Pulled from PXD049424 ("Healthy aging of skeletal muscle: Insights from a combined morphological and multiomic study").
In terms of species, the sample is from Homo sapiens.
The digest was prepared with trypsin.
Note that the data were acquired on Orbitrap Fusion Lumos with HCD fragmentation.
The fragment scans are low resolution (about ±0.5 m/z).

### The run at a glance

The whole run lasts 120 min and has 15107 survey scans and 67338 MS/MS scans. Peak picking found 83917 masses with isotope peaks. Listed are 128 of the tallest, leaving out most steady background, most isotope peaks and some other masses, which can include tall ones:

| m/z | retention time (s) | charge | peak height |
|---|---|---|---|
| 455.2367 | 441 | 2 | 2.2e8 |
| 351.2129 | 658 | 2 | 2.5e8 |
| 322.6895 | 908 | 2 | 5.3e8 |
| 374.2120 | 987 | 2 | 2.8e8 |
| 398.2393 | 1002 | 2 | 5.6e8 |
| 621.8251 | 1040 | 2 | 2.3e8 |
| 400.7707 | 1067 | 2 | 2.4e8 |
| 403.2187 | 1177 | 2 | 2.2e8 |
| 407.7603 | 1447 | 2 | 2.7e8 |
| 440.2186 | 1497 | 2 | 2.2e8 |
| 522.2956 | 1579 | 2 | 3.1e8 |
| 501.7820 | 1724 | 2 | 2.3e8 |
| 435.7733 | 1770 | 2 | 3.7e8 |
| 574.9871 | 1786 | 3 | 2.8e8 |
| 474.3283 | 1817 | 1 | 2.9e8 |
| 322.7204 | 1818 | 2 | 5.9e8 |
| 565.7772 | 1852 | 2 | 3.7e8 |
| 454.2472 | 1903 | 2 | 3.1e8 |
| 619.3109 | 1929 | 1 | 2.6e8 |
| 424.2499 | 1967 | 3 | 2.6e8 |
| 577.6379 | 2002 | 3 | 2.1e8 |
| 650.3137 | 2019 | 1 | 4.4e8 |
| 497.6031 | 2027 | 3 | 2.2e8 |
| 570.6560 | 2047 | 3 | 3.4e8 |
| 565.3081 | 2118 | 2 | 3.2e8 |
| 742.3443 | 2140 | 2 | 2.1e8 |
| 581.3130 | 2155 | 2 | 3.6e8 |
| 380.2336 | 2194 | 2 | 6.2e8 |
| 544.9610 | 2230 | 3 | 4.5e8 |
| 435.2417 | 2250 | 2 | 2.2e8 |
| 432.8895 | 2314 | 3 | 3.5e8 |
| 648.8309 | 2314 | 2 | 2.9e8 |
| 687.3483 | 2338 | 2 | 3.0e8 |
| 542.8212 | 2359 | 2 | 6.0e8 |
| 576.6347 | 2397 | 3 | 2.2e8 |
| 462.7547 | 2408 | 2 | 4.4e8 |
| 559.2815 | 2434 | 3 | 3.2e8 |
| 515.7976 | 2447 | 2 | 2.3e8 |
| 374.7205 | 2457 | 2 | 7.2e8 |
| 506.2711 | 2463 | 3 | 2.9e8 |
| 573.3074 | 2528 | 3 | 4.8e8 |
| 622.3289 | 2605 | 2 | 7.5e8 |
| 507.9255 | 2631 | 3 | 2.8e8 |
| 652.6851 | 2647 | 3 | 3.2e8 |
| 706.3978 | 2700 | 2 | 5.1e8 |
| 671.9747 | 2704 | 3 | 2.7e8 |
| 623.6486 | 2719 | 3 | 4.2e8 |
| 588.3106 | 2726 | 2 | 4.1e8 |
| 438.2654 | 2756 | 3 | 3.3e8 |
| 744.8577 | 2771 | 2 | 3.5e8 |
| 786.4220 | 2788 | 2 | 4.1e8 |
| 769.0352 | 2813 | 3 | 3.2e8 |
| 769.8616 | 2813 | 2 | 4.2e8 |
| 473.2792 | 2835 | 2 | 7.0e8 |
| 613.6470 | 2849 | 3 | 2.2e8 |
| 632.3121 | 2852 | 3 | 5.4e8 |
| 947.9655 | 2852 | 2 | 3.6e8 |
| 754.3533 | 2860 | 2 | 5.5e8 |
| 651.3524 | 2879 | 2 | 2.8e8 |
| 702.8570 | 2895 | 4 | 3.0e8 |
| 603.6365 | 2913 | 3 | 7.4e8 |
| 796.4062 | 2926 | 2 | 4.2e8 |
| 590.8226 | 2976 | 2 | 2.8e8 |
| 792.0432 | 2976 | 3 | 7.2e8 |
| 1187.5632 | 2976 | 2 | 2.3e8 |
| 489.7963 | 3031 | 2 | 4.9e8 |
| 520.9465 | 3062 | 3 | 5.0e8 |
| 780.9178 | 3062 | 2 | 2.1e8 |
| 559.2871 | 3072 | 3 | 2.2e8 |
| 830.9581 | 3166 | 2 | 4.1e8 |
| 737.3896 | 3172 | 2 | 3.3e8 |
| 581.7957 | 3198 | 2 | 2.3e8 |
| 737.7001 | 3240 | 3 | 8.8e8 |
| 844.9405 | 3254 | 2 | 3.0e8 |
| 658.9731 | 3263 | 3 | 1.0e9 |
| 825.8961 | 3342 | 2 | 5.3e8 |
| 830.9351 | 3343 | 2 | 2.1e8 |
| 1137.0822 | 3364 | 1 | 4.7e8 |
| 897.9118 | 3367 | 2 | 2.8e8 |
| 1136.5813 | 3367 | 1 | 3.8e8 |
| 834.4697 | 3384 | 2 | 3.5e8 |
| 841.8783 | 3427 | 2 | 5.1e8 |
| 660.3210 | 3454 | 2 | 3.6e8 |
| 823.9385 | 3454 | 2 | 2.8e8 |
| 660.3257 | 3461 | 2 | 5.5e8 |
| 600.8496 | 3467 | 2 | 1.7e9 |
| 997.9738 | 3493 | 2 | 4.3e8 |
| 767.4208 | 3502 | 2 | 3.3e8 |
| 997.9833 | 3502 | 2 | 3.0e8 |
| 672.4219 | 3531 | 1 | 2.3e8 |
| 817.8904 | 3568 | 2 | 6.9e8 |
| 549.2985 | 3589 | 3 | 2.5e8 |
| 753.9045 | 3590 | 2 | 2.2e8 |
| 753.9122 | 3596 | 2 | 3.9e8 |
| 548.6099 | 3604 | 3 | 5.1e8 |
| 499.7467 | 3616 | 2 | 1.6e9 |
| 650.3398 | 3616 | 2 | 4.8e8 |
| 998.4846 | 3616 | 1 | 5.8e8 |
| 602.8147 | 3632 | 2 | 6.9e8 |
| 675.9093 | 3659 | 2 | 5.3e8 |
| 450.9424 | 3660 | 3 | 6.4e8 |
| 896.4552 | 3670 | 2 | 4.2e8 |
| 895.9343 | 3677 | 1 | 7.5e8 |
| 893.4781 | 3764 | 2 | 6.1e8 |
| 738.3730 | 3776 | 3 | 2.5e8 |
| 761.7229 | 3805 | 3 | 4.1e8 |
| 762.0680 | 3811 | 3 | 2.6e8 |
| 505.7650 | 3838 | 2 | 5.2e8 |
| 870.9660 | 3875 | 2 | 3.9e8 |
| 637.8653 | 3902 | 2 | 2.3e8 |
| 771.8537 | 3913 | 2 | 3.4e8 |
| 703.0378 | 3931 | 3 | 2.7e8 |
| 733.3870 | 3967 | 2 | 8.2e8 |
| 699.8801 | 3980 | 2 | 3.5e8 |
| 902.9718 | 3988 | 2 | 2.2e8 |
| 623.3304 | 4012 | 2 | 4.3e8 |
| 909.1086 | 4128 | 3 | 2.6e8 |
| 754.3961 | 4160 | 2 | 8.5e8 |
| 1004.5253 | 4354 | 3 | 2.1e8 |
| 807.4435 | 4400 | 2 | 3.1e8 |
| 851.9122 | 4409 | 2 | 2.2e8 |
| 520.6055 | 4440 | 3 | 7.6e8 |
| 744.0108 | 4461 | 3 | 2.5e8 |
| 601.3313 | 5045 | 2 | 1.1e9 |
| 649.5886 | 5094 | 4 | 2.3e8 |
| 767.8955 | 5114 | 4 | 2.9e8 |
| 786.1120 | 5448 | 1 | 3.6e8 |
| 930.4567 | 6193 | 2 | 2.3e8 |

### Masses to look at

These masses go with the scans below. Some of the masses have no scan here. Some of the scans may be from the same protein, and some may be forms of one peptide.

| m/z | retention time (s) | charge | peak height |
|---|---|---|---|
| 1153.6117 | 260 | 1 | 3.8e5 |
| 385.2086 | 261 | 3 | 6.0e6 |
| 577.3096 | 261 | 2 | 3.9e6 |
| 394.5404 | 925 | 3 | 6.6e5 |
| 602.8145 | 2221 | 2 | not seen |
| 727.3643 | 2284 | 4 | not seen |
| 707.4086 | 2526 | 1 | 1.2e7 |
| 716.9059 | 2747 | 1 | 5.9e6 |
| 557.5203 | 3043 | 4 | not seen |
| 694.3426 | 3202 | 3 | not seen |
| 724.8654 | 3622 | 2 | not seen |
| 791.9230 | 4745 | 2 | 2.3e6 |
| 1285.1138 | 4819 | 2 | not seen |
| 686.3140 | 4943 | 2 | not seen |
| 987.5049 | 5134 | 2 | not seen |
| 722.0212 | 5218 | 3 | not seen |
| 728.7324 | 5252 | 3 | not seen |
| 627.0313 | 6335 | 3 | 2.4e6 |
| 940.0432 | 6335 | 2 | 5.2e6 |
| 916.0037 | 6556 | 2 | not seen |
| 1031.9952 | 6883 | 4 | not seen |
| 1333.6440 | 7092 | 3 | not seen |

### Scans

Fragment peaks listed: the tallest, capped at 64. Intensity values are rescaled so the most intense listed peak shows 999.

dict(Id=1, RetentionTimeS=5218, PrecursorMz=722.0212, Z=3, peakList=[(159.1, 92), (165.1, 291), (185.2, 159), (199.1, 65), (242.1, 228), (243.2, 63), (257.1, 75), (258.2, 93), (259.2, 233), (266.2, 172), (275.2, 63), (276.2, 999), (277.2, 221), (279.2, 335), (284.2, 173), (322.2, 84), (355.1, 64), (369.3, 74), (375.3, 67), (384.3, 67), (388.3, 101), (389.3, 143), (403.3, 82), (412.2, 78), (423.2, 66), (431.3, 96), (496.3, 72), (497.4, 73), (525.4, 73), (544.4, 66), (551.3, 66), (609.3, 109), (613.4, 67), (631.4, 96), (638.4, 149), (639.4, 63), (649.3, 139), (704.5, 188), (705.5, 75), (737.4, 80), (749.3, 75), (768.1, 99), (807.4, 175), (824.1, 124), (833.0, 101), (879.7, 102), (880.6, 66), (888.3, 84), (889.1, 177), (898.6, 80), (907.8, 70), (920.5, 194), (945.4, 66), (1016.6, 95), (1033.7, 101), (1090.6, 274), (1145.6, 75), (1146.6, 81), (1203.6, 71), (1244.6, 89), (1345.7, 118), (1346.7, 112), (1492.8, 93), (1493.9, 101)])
ID: FQIPSVFTVC[Glutathione]VSYLQK
ID confidence: 0.90
Alternatives: none
Peak identities:
257.1 y(2)-H2O+
258.2 b(2)-H2O+ or y(2)-NH3+
259.2 b(2)-NH3+
275.2 y(2)+
276.2 b(2)+
369.3 y(6)++
388.3 y(3)+
389.3 b(3)+
551.3 y(4)+
638.4 y(5)+
639.4 y(5)+ 13C
737.4 y(6)+
807.4 b(12)++
888.3 y(13)++
889.1 b(13)++
920.5 b(8)+
1145.6 y(7)+
1244.6 y(8)+
1345.7 y(9)+
1346.7 y(9)+ 13C
1492.8 y(10)+
1493.9 y(10)+ 13C

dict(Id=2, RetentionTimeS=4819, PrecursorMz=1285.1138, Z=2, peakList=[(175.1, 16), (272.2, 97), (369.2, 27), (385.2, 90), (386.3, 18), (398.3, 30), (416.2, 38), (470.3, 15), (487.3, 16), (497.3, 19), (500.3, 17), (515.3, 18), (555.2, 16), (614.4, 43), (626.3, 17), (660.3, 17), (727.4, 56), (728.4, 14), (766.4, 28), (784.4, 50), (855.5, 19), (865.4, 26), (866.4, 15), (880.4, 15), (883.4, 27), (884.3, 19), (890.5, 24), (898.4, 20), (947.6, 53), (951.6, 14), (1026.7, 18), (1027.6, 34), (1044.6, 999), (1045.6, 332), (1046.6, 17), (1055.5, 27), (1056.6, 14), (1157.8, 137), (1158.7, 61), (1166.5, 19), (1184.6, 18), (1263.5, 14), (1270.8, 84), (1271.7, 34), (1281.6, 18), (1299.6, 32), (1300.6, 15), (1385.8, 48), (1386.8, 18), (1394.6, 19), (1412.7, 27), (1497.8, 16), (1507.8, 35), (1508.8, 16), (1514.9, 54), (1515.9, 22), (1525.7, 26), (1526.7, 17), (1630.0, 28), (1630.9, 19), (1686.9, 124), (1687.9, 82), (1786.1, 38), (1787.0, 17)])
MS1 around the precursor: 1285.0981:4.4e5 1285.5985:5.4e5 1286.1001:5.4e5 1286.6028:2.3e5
ID: TGAGEVN[Ammonia-loss]GDVGDEDLLPGYLNDIPR
ID confidence: 0.70
Alternatives: none
Peak identities:
272.2 y(2)+
385.2 y(3)+
386.3 y(3)+ 13C
398.3 b(5)-H2O+
416.2 b(5)+
497.3 b(6)-H2O+
500.3 y(4)+
614.4 y(5)+
727.4 y(6)+
728.4 y(6)+ 13C
766.4 b(9)-H2O+
784.4 b(9)+
865.4 b(10)-H2O+
883.4 b(10)+
884.3 b(10)+ 13C
890.5 y(7)+
947.6 y(8)+
1027.6 y(9)-NH3+
1044.6 y(9)+
1045.6 y(9)+ 13C
1055.5 b(12)+
1056.6 b(12)+ 13C
1157.8 y(10)+
1158.7 y(10)+ 13C
1166.5 b(13)-H2O+
1184.6 b(13)+
1270.8 y(11)+
1271.7 y(11)+ 13C
1299.6 b(14)+
1300.6 b(14)+ 13C
1385.8 y(12)+
1386.8 y(12)+ 13C
1394.6 b(15)-H2O+
1412.7 b(15)+
1507.8 b(16)-H2O+
1514.9 y(13)+
1515.9 y(13)+ 13C
1525.7 b(16)+
1526.7 b(16)+ 13C
1630.0 y(14)+
1630.9 y(14)+ 13C
1686.9 y(15)+
1687.9 y(15)+ 13C
1786.1 y(16)+
1787.0 y(16)+ 13C

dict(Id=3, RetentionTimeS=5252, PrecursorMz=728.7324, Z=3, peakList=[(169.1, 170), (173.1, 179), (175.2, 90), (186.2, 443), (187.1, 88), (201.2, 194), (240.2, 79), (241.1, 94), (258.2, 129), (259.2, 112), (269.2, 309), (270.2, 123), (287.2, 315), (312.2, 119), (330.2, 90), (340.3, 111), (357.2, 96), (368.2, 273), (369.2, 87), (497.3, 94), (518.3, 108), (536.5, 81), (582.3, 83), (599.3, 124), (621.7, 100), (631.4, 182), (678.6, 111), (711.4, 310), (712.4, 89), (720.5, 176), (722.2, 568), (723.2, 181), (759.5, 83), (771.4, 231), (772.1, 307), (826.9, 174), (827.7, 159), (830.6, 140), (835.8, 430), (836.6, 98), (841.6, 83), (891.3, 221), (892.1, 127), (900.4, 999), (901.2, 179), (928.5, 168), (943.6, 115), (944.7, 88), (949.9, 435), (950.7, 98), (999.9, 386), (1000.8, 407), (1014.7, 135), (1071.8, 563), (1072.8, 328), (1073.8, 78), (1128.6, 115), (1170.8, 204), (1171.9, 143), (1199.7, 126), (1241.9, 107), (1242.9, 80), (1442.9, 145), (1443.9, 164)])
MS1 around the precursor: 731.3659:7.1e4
ID: VVVC[Carbamidomethyl]GESVGGAAVAAITQALVGR
ID confidence: 0.70
Alternatives: none
Peak identities:
175.2 y(1)+
258.2 y(5)++ or b(5)++
497.3 y(5)-H2O+ or b(5)-H2O+
830.6 b(8)+
835.8 y(18)++ or b(18)++
928.5 y(9)+
999.9 y(10)+

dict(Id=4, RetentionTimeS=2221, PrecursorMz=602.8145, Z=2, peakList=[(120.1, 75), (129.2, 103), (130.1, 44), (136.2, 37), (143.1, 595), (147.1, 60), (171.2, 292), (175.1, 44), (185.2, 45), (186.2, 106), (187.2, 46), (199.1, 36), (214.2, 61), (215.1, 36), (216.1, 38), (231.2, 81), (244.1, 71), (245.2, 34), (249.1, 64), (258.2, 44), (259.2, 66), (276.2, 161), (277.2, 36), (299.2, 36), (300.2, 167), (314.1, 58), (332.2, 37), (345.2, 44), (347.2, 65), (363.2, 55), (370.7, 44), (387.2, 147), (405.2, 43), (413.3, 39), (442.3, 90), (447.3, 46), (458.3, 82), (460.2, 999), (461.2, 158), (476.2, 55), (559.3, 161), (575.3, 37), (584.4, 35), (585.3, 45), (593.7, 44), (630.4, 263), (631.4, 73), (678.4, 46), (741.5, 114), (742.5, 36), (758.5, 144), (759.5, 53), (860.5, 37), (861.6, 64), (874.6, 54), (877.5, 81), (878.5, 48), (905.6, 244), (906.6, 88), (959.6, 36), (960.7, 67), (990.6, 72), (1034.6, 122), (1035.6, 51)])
ID: GIEFQAVPSEK
ID confidence: 0.99
Alternatives: none
Peak identities:
120.1 Imm-F
129.2 y(1)-H2O+
143.1 a(2)+
147.1 y(1)+
171.2 b(2)+
258.2 y(2)-H2O+
259.2 y(2)-NH3+
276.2 y(2)+
300.2 b(3)+
345.2 y(3)-H2O+
363.2 y(3)+
442.3 y(4)-H2O+
447.3 b(4)+
460.2 y(4)+
461.2 y(4)+ 13C
559.3 y(5)+
575.3 b(5)+
630.4 y(6)+
631.4 y(6)+ 13C
741.5 y(7)-NH3+
742.5 y(7)-NH3+ 13C
758.5 y(7)+
759.5 y(7)+ 13C
905.6 y(8)+
906.6 y(8)+ 13C
1034.6 y(9)+
1035.6 y(9)+ 13C

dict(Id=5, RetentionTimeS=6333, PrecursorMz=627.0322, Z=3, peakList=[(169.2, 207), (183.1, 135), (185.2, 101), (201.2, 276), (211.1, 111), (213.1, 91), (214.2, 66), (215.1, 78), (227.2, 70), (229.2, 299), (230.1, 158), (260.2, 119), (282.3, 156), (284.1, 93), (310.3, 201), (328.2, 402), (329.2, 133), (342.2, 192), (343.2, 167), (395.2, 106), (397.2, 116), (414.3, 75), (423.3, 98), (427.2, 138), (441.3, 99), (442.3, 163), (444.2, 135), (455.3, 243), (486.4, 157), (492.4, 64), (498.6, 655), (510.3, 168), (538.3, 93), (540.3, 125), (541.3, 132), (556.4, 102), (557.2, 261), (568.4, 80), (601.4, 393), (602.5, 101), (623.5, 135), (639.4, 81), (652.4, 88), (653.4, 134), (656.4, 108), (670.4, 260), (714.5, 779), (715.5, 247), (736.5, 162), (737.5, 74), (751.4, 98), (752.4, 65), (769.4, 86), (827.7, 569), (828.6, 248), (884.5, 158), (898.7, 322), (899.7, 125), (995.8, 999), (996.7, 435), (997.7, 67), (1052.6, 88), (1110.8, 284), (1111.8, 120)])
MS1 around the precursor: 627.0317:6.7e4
ID: EVVLDNVDPAILDLIIK
ID confidence: 0.99
Alternatives: none
Peak identities:
201.2 a(2)+
211.1 b(2)-H2O+
229.2 b(2)+
260.2 y(2)+
310.3 b(3)-H2O+
328.2 b(3)+
414.3 y(7)++
423.3 b(4)-H2O+
441.3 b(4)+
486.4 y(4)+
498.6 y(9)++
538.3 b(5)-H2O+
556.4 b(5)+
601.4 y(5)+
602.5 y(5)+ 13C
652.4 b(6)-H2O+
653.4 b(6)-NH3+ or y(12)-H2O++
670.4 b(6)+
714.5 y(6)+
715.5 y(6)+ 13C
751.4 b(7)-H2O+
769.4 b(7)+
827.7 y(7)+
828.6 y(7)+ 13C
884.5 b(8)+
898.7 y(8)+
899.7 y(8)+ 13C
995.8 y(9)+
996.7 y(9)+ 13C
1052.6 b(10)+
1110.8 y(10)+
1111.8 y(10)+ 13C

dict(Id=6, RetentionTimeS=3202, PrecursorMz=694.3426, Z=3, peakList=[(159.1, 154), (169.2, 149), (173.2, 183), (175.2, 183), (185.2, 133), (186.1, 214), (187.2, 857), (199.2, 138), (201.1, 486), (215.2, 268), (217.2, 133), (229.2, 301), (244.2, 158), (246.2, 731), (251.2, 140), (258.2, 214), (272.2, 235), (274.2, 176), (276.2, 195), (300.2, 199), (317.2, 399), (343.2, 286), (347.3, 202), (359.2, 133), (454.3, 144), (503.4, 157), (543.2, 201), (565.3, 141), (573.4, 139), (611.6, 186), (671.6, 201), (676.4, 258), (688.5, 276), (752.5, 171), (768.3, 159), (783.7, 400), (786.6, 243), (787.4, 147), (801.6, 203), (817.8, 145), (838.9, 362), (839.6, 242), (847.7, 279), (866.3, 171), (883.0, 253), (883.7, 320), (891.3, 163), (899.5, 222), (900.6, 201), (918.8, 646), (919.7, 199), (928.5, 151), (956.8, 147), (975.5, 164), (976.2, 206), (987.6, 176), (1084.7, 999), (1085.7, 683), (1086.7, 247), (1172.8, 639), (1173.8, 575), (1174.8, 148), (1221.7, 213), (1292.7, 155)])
ID: MNAAQC[Carbamidomethyl]LAHPWLNNLAEK
ID confidence: 0.99
Alternatives: none
Peak identities:
159.1 Imm-W
229.2 b(2)-NH3+
246.2 b(2)+
258.2 y(2)-H2O+
276.2 y(2)+
300.2 b(3)-NH3+
317.2 b(3)+
347.3 y(3)+
543.2 y(9)++
611.6 y(10)++
676.4 b(6)+
783.7 y(13)++
801.6 y(7)+
847.7 y(14)++
883.0 y(15)++
918.8 y(16)++
975.5 y(17)++
987.6 y(8)+
1084.7 y(9)+
1085.7 y(9)+ 13C
1221.7 y(10)+
1292.7 y(11)+

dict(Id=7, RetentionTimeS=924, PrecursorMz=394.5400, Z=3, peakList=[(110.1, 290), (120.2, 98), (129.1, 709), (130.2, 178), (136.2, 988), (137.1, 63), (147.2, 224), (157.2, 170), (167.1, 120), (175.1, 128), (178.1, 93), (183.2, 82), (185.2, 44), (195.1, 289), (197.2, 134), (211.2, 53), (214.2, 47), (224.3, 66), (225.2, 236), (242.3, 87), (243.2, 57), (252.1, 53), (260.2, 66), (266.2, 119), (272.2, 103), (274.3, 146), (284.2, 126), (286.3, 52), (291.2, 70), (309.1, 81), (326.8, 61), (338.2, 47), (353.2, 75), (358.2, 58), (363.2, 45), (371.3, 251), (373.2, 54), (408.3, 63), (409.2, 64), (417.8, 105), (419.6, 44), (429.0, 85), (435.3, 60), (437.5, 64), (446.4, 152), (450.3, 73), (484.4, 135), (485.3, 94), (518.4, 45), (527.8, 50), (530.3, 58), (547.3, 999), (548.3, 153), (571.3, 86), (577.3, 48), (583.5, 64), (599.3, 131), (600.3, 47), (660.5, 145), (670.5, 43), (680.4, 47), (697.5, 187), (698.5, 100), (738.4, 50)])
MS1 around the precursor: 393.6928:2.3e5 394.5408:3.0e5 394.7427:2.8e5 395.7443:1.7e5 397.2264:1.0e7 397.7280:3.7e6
ID: [Formyl]-VYGHNVISHK
ID confidence: 0.90
Alternatives: none
Peak identities:
110.1 Imm-H
129.1 y(1)-H2O+
136.2 Imm-Y
147.2 y(1)+
266.2 y(2)-H2O+
284.2 y(2)+
291.2 b(2)+
371.3 y(3)+
417.8 y(7)++
446.4 y(8)++
484.4 y(4)+
518.4 b(9)++
527.8 y(9)++
583.5 y(5)+
599.3 b(5)+
600.3 b(5)+ 13C
697.5 y(6)+

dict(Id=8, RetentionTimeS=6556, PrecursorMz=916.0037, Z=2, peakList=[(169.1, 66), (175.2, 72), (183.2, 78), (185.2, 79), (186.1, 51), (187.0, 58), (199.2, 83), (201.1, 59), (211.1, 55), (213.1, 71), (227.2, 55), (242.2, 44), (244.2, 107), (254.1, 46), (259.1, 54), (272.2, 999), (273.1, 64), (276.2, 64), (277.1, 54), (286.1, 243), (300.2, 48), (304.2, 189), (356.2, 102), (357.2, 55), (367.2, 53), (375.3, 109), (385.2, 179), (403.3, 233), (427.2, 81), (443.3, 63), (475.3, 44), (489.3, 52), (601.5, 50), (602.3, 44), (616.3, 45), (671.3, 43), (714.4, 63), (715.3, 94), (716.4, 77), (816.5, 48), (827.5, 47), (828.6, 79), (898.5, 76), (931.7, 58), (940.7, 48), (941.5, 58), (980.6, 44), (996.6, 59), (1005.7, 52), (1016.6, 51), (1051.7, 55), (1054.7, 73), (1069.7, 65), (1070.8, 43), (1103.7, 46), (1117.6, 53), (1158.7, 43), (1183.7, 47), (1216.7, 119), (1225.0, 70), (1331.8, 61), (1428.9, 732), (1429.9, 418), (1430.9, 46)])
ID: [Formyl]-FKVPDFELLLLTDPR
ID confidence: 0.75
Alternatives: none
Peak identities:
175.2 y(1)+
254.1 y(2)-H2O+
272.2 y(2)+
276.2 a(2)+
286.1 b(2)-H2O+
304.2 b(2)+
375.3 a(3)+
385.2 b(3)-H2O+
403.3 b(3)+
601.5 y(5)+
714.4 y(6)+
715.3 y(12)++
827.5 y(7)+
828.6 y(14)++
940.7 y(8)+
1051.7 y(9)-H2O+
1069.7 y(9)+
1070.8 y(9)+ 13C
1117.6 b(9)+
1216.7 y(10)+
1331.8 y(11)+
1428.9 y(12)+
1429.9 y(12)+ 13C

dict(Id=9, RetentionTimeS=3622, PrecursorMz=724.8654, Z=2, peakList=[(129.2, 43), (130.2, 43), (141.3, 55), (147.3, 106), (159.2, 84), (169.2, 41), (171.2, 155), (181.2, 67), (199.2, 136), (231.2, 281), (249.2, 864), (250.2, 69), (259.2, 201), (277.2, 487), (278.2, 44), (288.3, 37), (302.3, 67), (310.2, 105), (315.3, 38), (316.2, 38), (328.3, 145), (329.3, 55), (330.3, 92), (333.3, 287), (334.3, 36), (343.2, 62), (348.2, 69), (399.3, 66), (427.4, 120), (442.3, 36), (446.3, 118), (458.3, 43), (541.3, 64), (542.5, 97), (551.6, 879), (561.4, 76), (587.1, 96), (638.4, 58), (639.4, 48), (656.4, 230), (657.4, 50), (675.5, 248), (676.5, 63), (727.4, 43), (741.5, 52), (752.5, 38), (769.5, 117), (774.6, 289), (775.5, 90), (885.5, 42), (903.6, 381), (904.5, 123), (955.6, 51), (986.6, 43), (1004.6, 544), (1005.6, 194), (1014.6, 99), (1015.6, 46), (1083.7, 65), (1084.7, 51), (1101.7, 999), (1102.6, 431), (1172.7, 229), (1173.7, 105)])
ID: EFAPTEVNDIWK
ID confidence: 0.90
Alternatives: none
Peak identities:
129.2 y(1)-H2O+
147.3 y(1)+
159.2 Imm-W
249.2 a(2)+
259.2 b(2)-H2O+
277.2 b(2)+
315.3 y(2)-H2O+
316.2 y(2)-NH3+
330.3 b(3)-H2O+
333.3 y(2)+
348.2 b(3)+
427.4 b(4)-H2O+
446.3 y(3)+
542.5 y(9)-H2O++
551.6 y(9)++
561.4 y(4)+
587.1 y(10)++
675.5 y(5)+
676.5 y(5)+ 13C
774.6 y(6)+
775.5 y(6)+ 13C
885.5 y(7)-H2O+
903.6 y(7)+
904.5 y(7)+ 13C
1004.6 y(8)+
1005.6 y(8)+ 13C
1083.7 y(9)-H2O+
1101.7 y(9)+
1102.6 y(9)+ 13C
1172.7 y(10)+
1173.7 y(10)+ 13C

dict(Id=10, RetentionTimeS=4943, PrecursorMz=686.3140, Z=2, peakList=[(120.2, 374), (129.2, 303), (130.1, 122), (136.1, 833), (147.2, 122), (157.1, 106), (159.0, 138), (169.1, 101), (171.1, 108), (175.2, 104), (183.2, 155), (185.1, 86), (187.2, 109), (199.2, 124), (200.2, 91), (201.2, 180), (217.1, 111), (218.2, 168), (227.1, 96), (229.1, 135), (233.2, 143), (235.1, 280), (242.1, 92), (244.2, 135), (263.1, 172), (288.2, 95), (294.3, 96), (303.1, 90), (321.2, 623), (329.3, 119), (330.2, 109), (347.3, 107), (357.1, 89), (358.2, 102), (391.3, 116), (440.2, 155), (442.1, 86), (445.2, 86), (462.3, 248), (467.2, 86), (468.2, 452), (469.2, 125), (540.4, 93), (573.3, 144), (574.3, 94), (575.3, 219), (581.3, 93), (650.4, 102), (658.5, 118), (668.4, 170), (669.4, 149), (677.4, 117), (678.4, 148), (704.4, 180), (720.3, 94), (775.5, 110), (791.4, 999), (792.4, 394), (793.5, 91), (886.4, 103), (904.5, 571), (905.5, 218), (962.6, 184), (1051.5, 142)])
ID: [Formyl]-EYFLSEIDEAK
ID confidence: 0.90
Alternatives: none
Peak identities:
120.2 Imm-F
129.2 y(1)-H2O+
136.1 Imm-Y
147.2 y(1)+
201.2 y(2)-NH3+
218.2 y(2)+
288.2 y(5)++
303.1 b(2)-H2O+
321.2 b(2)+
347.3 y(3)+
440.2 a(3)+
462.3 y(4)+
468.2 b(3)+
469.2 b(3)+ 13C
575.3 y(5)+
581.3 b(4)+
650.4 b(5)-H2O+
668.4 b(5)+
677.4 p-H2O++
704.4 y(6)+
791.4 y(7)+
792.4 y(7)+ 13C
904.5 y(8)+
905.5 y(8)+ 13C
1051.5 y(9)+

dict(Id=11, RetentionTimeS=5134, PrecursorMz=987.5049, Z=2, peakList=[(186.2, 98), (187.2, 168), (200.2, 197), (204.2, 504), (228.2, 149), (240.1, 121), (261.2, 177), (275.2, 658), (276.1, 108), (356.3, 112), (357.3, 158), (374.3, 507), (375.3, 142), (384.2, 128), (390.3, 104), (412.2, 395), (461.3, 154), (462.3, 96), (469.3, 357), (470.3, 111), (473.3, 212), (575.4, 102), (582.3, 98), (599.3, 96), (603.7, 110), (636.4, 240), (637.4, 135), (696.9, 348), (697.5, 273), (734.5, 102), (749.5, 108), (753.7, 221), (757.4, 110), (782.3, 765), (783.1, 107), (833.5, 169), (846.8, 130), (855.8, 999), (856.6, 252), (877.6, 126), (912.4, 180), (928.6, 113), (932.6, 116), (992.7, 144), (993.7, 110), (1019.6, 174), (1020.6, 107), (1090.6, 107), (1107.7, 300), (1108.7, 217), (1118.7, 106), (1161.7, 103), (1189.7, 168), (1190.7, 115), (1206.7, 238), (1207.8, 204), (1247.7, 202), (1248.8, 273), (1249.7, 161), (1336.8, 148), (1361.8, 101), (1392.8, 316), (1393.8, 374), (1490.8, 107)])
ID: C[Trioxidation]LFGLGEVDDKIYVVAGK
ID confidence: 0.85
Alternatives: none
Peak identities:
186.2 y(2)-H2O+
187.2 y(2)-NH3+
204.2 y(2)+
275.2 y(3)+
356.3 y(4)-H2O+
357.3 y(4)-NH3+
374.3 y(4)+
375.3 y(4)+ 13C
384.2 a(3)+
412.2 b(3)+
469.3 b(4)+
470.3 b(4)+ 13C
473.3 y(5)+
582.3 b(5)+
636.4 y(6)+
696.9 y(13)++
749.5 y(7)+
753.7 y(14)++
782.3 y(15)++
855.8 y(16)++
877.6 y(8)+
992.7 y(9)+
993.7 y(9)+ 13C
1090.6 y(10)-NH3+
1107.7 y(10)+
1108.7 y(10)+ 13C
1189.7 y(11)-NH3+
1190.7 y(11)-NH3+ 13C
1206.7 y(11)+
1207.8 y(11)+ 13C
1392.8 y(13)+

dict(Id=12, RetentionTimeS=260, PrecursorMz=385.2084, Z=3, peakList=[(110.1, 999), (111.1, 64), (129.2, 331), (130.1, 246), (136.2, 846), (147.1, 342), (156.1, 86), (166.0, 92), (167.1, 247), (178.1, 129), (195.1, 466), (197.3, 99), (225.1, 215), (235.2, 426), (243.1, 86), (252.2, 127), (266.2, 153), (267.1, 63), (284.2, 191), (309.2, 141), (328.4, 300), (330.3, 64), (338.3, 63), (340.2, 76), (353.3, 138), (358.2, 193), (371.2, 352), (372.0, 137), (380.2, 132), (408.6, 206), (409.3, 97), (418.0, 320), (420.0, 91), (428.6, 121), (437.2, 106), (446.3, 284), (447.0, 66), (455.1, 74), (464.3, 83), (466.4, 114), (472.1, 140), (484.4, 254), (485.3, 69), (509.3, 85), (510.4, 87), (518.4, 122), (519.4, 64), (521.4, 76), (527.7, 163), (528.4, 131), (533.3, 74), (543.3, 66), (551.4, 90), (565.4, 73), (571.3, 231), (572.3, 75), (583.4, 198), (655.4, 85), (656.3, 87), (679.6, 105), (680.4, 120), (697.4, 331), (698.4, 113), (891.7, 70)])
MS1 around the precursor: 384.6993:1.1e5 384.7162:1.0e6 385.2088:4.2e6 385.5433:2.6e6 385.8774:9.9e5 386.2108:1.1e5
Relative to scan 7, this peptide measures about 27.99 Da lighter. The peaks in common include scan 7's y(2)+, y(3)+, y(4)+, y(5)+, y(6)+, y(7)++, y(8)++ and y(9)++. Shifted by that mass: scan 7's b(5)+ to 571.3.
ID: VYGHNVISHK
ID confidence: 0.99
Alternatives: none
Peak identities:
110.1 Imm-H
129.2 y(1)-H2O+
136.2 Imm-Y
147.1 y(1)+
195.1 y(5)+++
235.2 a(2)+
266.2 y(2)-H2O+
284.2 y(2)+
340.2 y(6)-H2O++
371.2 y(3)+
418.0 y(7)++
446.3 y(8)++
484.4 y(4)+
485.3 y(4)+ 13C
527.7 y(9)++
565.4 y(5)-H2O+
571.3 b(5)+
572.3 b(5)+ 13C
583.4 y(5)+
680.4 y(6)-NH3+
697.4 y(6)+
698.4 y(6)+ 13C
891.7 y(8)+

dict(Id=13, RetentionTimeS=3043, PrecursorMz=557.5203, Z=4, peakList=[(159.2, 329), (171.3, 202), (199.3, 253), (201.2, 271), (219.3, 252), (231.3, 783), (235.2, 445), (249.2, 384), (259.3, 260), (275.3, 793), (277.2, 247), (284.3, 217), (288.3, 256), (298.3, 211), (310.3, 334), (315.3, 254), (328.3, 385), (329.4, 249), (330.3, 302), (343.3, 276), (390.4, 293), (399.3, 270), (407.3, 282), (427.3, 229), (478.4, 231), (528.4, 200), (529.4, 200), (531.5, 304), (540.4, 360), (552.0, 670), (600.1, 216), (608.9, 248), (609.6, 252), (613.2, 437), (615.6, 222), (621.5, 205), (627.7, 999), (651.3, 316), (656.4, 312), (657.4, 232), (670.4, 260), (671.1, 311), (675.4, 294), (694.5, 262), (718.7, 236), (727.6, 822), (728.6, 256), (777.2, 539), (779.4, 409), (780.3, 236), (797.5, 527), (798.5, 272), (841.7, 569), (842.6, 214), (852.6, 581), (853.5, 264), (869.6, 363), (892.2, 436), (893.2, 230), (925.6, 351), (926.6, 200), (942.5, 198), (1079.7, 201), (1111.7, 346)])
Against scan 9, the neutral mass is about 778.34 Da heavier. Shared peaks include scan 9's b(2)+. Moved by the same mass: scan 9's y(1)+ to 925.6 (y(7)+ here), y(2)+ to 1111.7 (y(8)+ here).
ID: EFAPTEVNDIWKYEDDKK
ID confidence: 0.99
Alternatives: none
Peak identities:
159.2 Imm-W
249.2 a(2)+
259.3 b(2)-H2O+
275.3 y(2)+
277.2 b(2)+
390.4 y(3)+
399.3 y(6)++
427.3 b(4)-H2O+
528.4 b(5)-H2O+
613.2 y(9)++
627.7 y(15)+++
651.3 y(16)+++
670.4 y(10)++
675.4 b(6)+
718.7 y(11)-H2O++
727.6 y(11)++
777.2 y(12)++
797.5 y(6)+
798.5 y(6)+ 13C
841.7 y(13)++
892.2 y(14)++
925.6 y(7)+
926.6 y(7)+ 13C
1111.7 y(8)+

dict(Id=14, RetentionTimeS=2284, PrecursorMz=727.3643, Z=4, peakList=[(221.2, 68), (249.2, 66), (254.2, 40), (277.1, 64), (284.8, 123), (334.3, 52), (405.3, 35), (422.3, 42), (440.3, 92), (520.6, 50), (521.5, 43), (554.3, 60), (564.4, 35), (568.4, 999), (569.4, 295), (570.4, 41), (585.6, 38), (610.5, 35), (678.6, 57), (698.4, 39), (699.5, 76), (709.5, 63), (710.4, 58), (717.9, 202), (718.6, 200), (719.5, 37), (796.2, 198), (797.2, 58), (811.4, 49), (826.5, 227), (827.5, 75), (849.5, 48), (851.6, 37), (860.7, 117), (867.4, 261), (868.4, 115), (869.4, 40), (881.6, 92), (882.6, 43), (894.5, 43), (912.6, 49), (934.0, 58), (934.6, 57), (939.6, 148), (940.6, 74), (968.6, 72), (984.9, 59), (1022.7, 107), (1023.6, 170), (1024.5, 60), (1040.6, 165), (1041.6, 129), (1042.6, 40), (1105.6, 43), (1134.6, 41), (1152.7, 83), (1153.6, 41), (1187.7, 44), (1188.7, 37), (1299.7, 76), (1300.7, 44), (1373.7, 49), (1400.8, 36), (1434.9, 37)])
ID: KPPSEASELTFEGVPMTHSPTDPRPAK
ID confidence: 0.99
Alternatives: none
Peak identities:
284.8 y(5)++
568.4 y(5)+
569.4 y(5)+ 13C
610.5 b(6)+
717.9 y(13)++
796.2 y(15)++
826.5 b(8)+
827.5 b(8)+ 13C
860.7 y(16)++
881.6 y(8)+
882.6 y(8)+ 13C
934.0 y(17)++
939.6 b(9)+
940.6 b(9)+ 13C
968.6 y(9)+
1022.7 b(10)-H2O+
1023.6 b(10)-NH3+
1024.5 b(10)-NH3+ 13C
1040.6 b(10)+
1041.6 b(10)+ 13C
1187.7 b(11)+
1299.7 b(12)-NH3+
1300.7 b(12)-NH3+ 13C
1373.7 b(13)+
1434.9 y(13)+

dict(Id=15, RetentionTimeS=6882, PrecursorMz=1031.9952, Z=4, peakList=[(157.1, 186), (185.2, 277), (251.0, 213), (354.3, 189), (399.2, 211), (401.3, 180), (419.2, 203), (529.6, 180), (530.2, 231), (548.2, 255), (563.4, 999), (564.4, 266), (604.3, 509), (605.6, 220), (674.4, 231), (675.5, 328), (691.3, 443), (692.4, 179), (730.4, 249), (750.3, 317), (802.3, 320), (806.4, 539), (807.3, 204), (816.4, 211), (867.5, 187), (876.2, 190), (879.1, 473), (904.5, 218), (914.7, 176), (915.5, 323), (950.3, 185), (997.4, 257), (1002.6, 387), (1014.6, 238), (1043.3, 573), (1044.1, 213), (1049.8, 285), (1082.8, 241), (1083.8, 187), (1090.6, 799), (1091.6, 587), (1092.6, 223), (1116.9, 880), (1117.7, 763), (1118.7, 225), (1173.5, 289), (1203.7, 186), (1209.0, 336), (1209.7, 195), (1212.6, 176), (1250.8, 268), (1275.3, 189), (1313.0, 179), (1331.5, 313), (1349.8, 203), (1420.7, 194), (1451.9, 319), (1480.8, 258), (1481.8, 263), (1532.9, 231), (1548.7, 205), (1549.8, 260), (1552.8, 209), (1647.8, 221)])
ID: HLPQQPTLSDMTMYEMNFSLLVEDTLGNIDQPQYR
ID confidence: 0.90
Alternatives: none
Peak identities:
157.1 y(1)-H2O+
251.0 b(2)+
563.4 y(4)+
564.4 y(4)+ 13C
604.3 b(5)+
674.4 y(5)-NH3+
675.5 b(12)++
691.3 y(5)+
692.4 y(5)+ 13C
802.3 b(7)+
806.4 y(6)+
807.3 y(6)+ 13C
915.5 b(8)+
1002.6 b(9)+
1090.6 y(9)+
1091.6 y(9)+ 13C
1203.7 y(10)+
1349.8 b(12)+
1480.8 b(13)+
1481.8 b(13)+ 13C
1548.7 y(13)+
1647.8 y(14)+

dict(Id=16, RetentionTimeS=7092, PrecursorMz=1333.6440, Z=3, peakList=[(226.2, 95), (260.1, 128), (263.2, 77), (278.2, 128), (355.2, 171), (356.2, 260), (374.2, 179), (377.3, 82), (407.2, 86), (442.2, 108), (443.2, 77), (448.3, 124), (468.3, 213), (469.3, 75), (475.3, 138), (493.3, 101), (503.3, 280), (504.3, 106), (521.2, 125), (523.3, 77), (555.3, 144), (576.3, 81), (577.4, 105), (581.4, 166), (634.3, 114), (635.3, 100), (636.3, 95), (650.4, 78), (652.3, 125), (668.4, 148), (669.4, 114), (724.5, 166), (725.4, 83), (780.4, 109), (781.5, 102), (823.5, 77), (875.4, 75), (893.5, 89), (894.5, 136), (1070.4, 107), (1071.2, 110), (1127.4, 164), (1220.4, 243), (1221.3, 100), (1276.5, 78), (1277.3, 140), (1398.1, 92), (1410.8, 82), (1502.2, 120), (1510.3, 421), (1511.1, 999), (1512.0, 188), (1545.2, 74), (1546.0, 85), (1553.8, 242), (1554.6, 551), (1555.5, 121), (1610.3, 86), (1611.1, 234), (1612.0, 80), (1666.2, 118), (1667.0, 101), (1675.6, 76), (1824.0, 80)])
ID: EEDFMQLSPQELISVISNDSLN[Deamidated]VEKEEAVFEAVMK
ID confidence: 0.50
Alternatives: EEDFMQLSPQELISVISN[Deamidated]DSLNVEKEEAVFEAVMK [0.20]
The peaks do not settle the modification site.
Peak identities for the first candidate:
260.1 y(2)-H2O+
278.2 y(2)+
356.2 b(3)-H2O+
374.2 b(3)+
377.3 y(3)+
448.3 y(4)+
493.3 a(4)+
503.3 b(4)-H2O+
504.3 b(4)-H2O+ 13C
521.2 b(4)+
577.4 y(5)+
634.3 b(5)-H2O+
652.3 b(5)+
724.5 y(6)+
725.4 y(6)+ 13C
780.4 b(6)+
823.5 y(7)+
875.4 b(7)-H2O+
893.5 b(7)+
894.5 y(8)+
1070.4 y(19)++
1127.4 y(20)++
1220.4 y(22)++
1276.5 y(23)++
1398.1 y(25)++
1510.3 y(27)++
1610.3 y(29)++
1824.0 y(16)+

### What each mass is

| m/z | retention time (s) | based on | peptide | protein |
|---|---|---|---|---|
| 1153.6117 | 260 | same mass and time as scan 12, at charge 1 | VYGHNVISHK | KLHL41 |
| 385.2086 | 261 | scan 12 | VYGHNVISHK | KLHL41 |
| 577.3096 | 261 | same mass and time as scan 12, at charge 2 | VYGHNVISHK | KLHL41 |
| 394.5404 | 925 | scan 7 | [Formyl]-VYGHNVISHK | KLHL41 |
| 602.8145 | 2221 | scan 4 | GIEFQAVPSEK | MYLK2 |
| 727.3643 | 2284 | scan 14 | KPPSEASELTFEGVPMTHSPTDPRPAK | MYLK2 |
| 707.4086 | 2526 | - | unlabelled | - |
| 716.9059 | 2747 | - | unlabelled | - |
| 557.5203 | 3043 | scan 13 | EFAPTEVNDIWKYEDDKK | KLHL41 |
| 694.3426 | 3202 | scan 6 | MNAAQC[Carbamidomethyl]LAHPWLNNLAEK | MYLK2 |
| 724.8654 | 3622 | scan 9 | EFAPTEVNDIWK | KLHL41 |
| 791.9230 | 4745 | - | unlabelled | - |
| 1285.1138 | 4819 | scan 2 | TGAGEVN[Ammonia-loss]GDVGDEDLLPGYLNDIPR (uncertain) | KLHL41, if the peptide is right |
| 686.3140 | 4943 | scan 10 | [Formyl]-EYFLSEIDEAK | KLHL41 |
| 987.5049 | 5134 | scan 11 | C[Trioxidation]LFGLGEVDDKIYVVAGK | KLHL41 |
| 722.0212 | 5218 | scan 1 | FQIPSVFTVC[Glutathione]VSYLQK | KLHL41 |
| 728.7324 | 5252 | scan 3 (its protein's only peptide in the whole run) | VVVC[Carbamidomethyl]GESVGGAAVAAITQALVGR (uncertain) | AADACL4, if the peptide is right (rests on one peptide) |
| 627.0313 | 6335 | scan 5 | EVVLDNVDPAILDLIIK | KLHL41 |
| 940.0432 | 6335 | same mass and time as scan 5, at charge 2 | EVVLDNVDPAILDLIIK | KLHL41 |
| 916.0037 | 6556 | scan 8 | [Formyl]-FKVPDFELLLLTDPR (uncertain) | MYOZ2, if the peptide is right |
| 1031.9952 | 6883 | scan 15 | HLPQQPTLSDMTMYEMNFSLLVEDTLGNIDQPQYR | PHKB |
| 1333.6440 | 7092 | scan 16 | EEDFMQLSPQELISVISNDSLN[Deamidated]VEKEEAVFEAVMK (uncertain) | KLHL41, if the peptide is right |

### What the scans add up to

- Scans 1, 5, 7, 9, 10, 11, 12 and 13: 7 peptides of Kelch-like protein 41 (KLHL41, O60662). These scans cover residues 60-70, 73-89, 113-128, 389-406, 437-446 and 559-576 of its 606 residues. Scans 2 and 16 may belong here too.
- Scans 4, 6 and 14: 3 peptides of Myosin light chain kinase 2, skeletal/cardiac muscle (MYLK2, Q9H1R3). These scans cover residues 166-192, 227-237 and 529-546 of its 596 residues.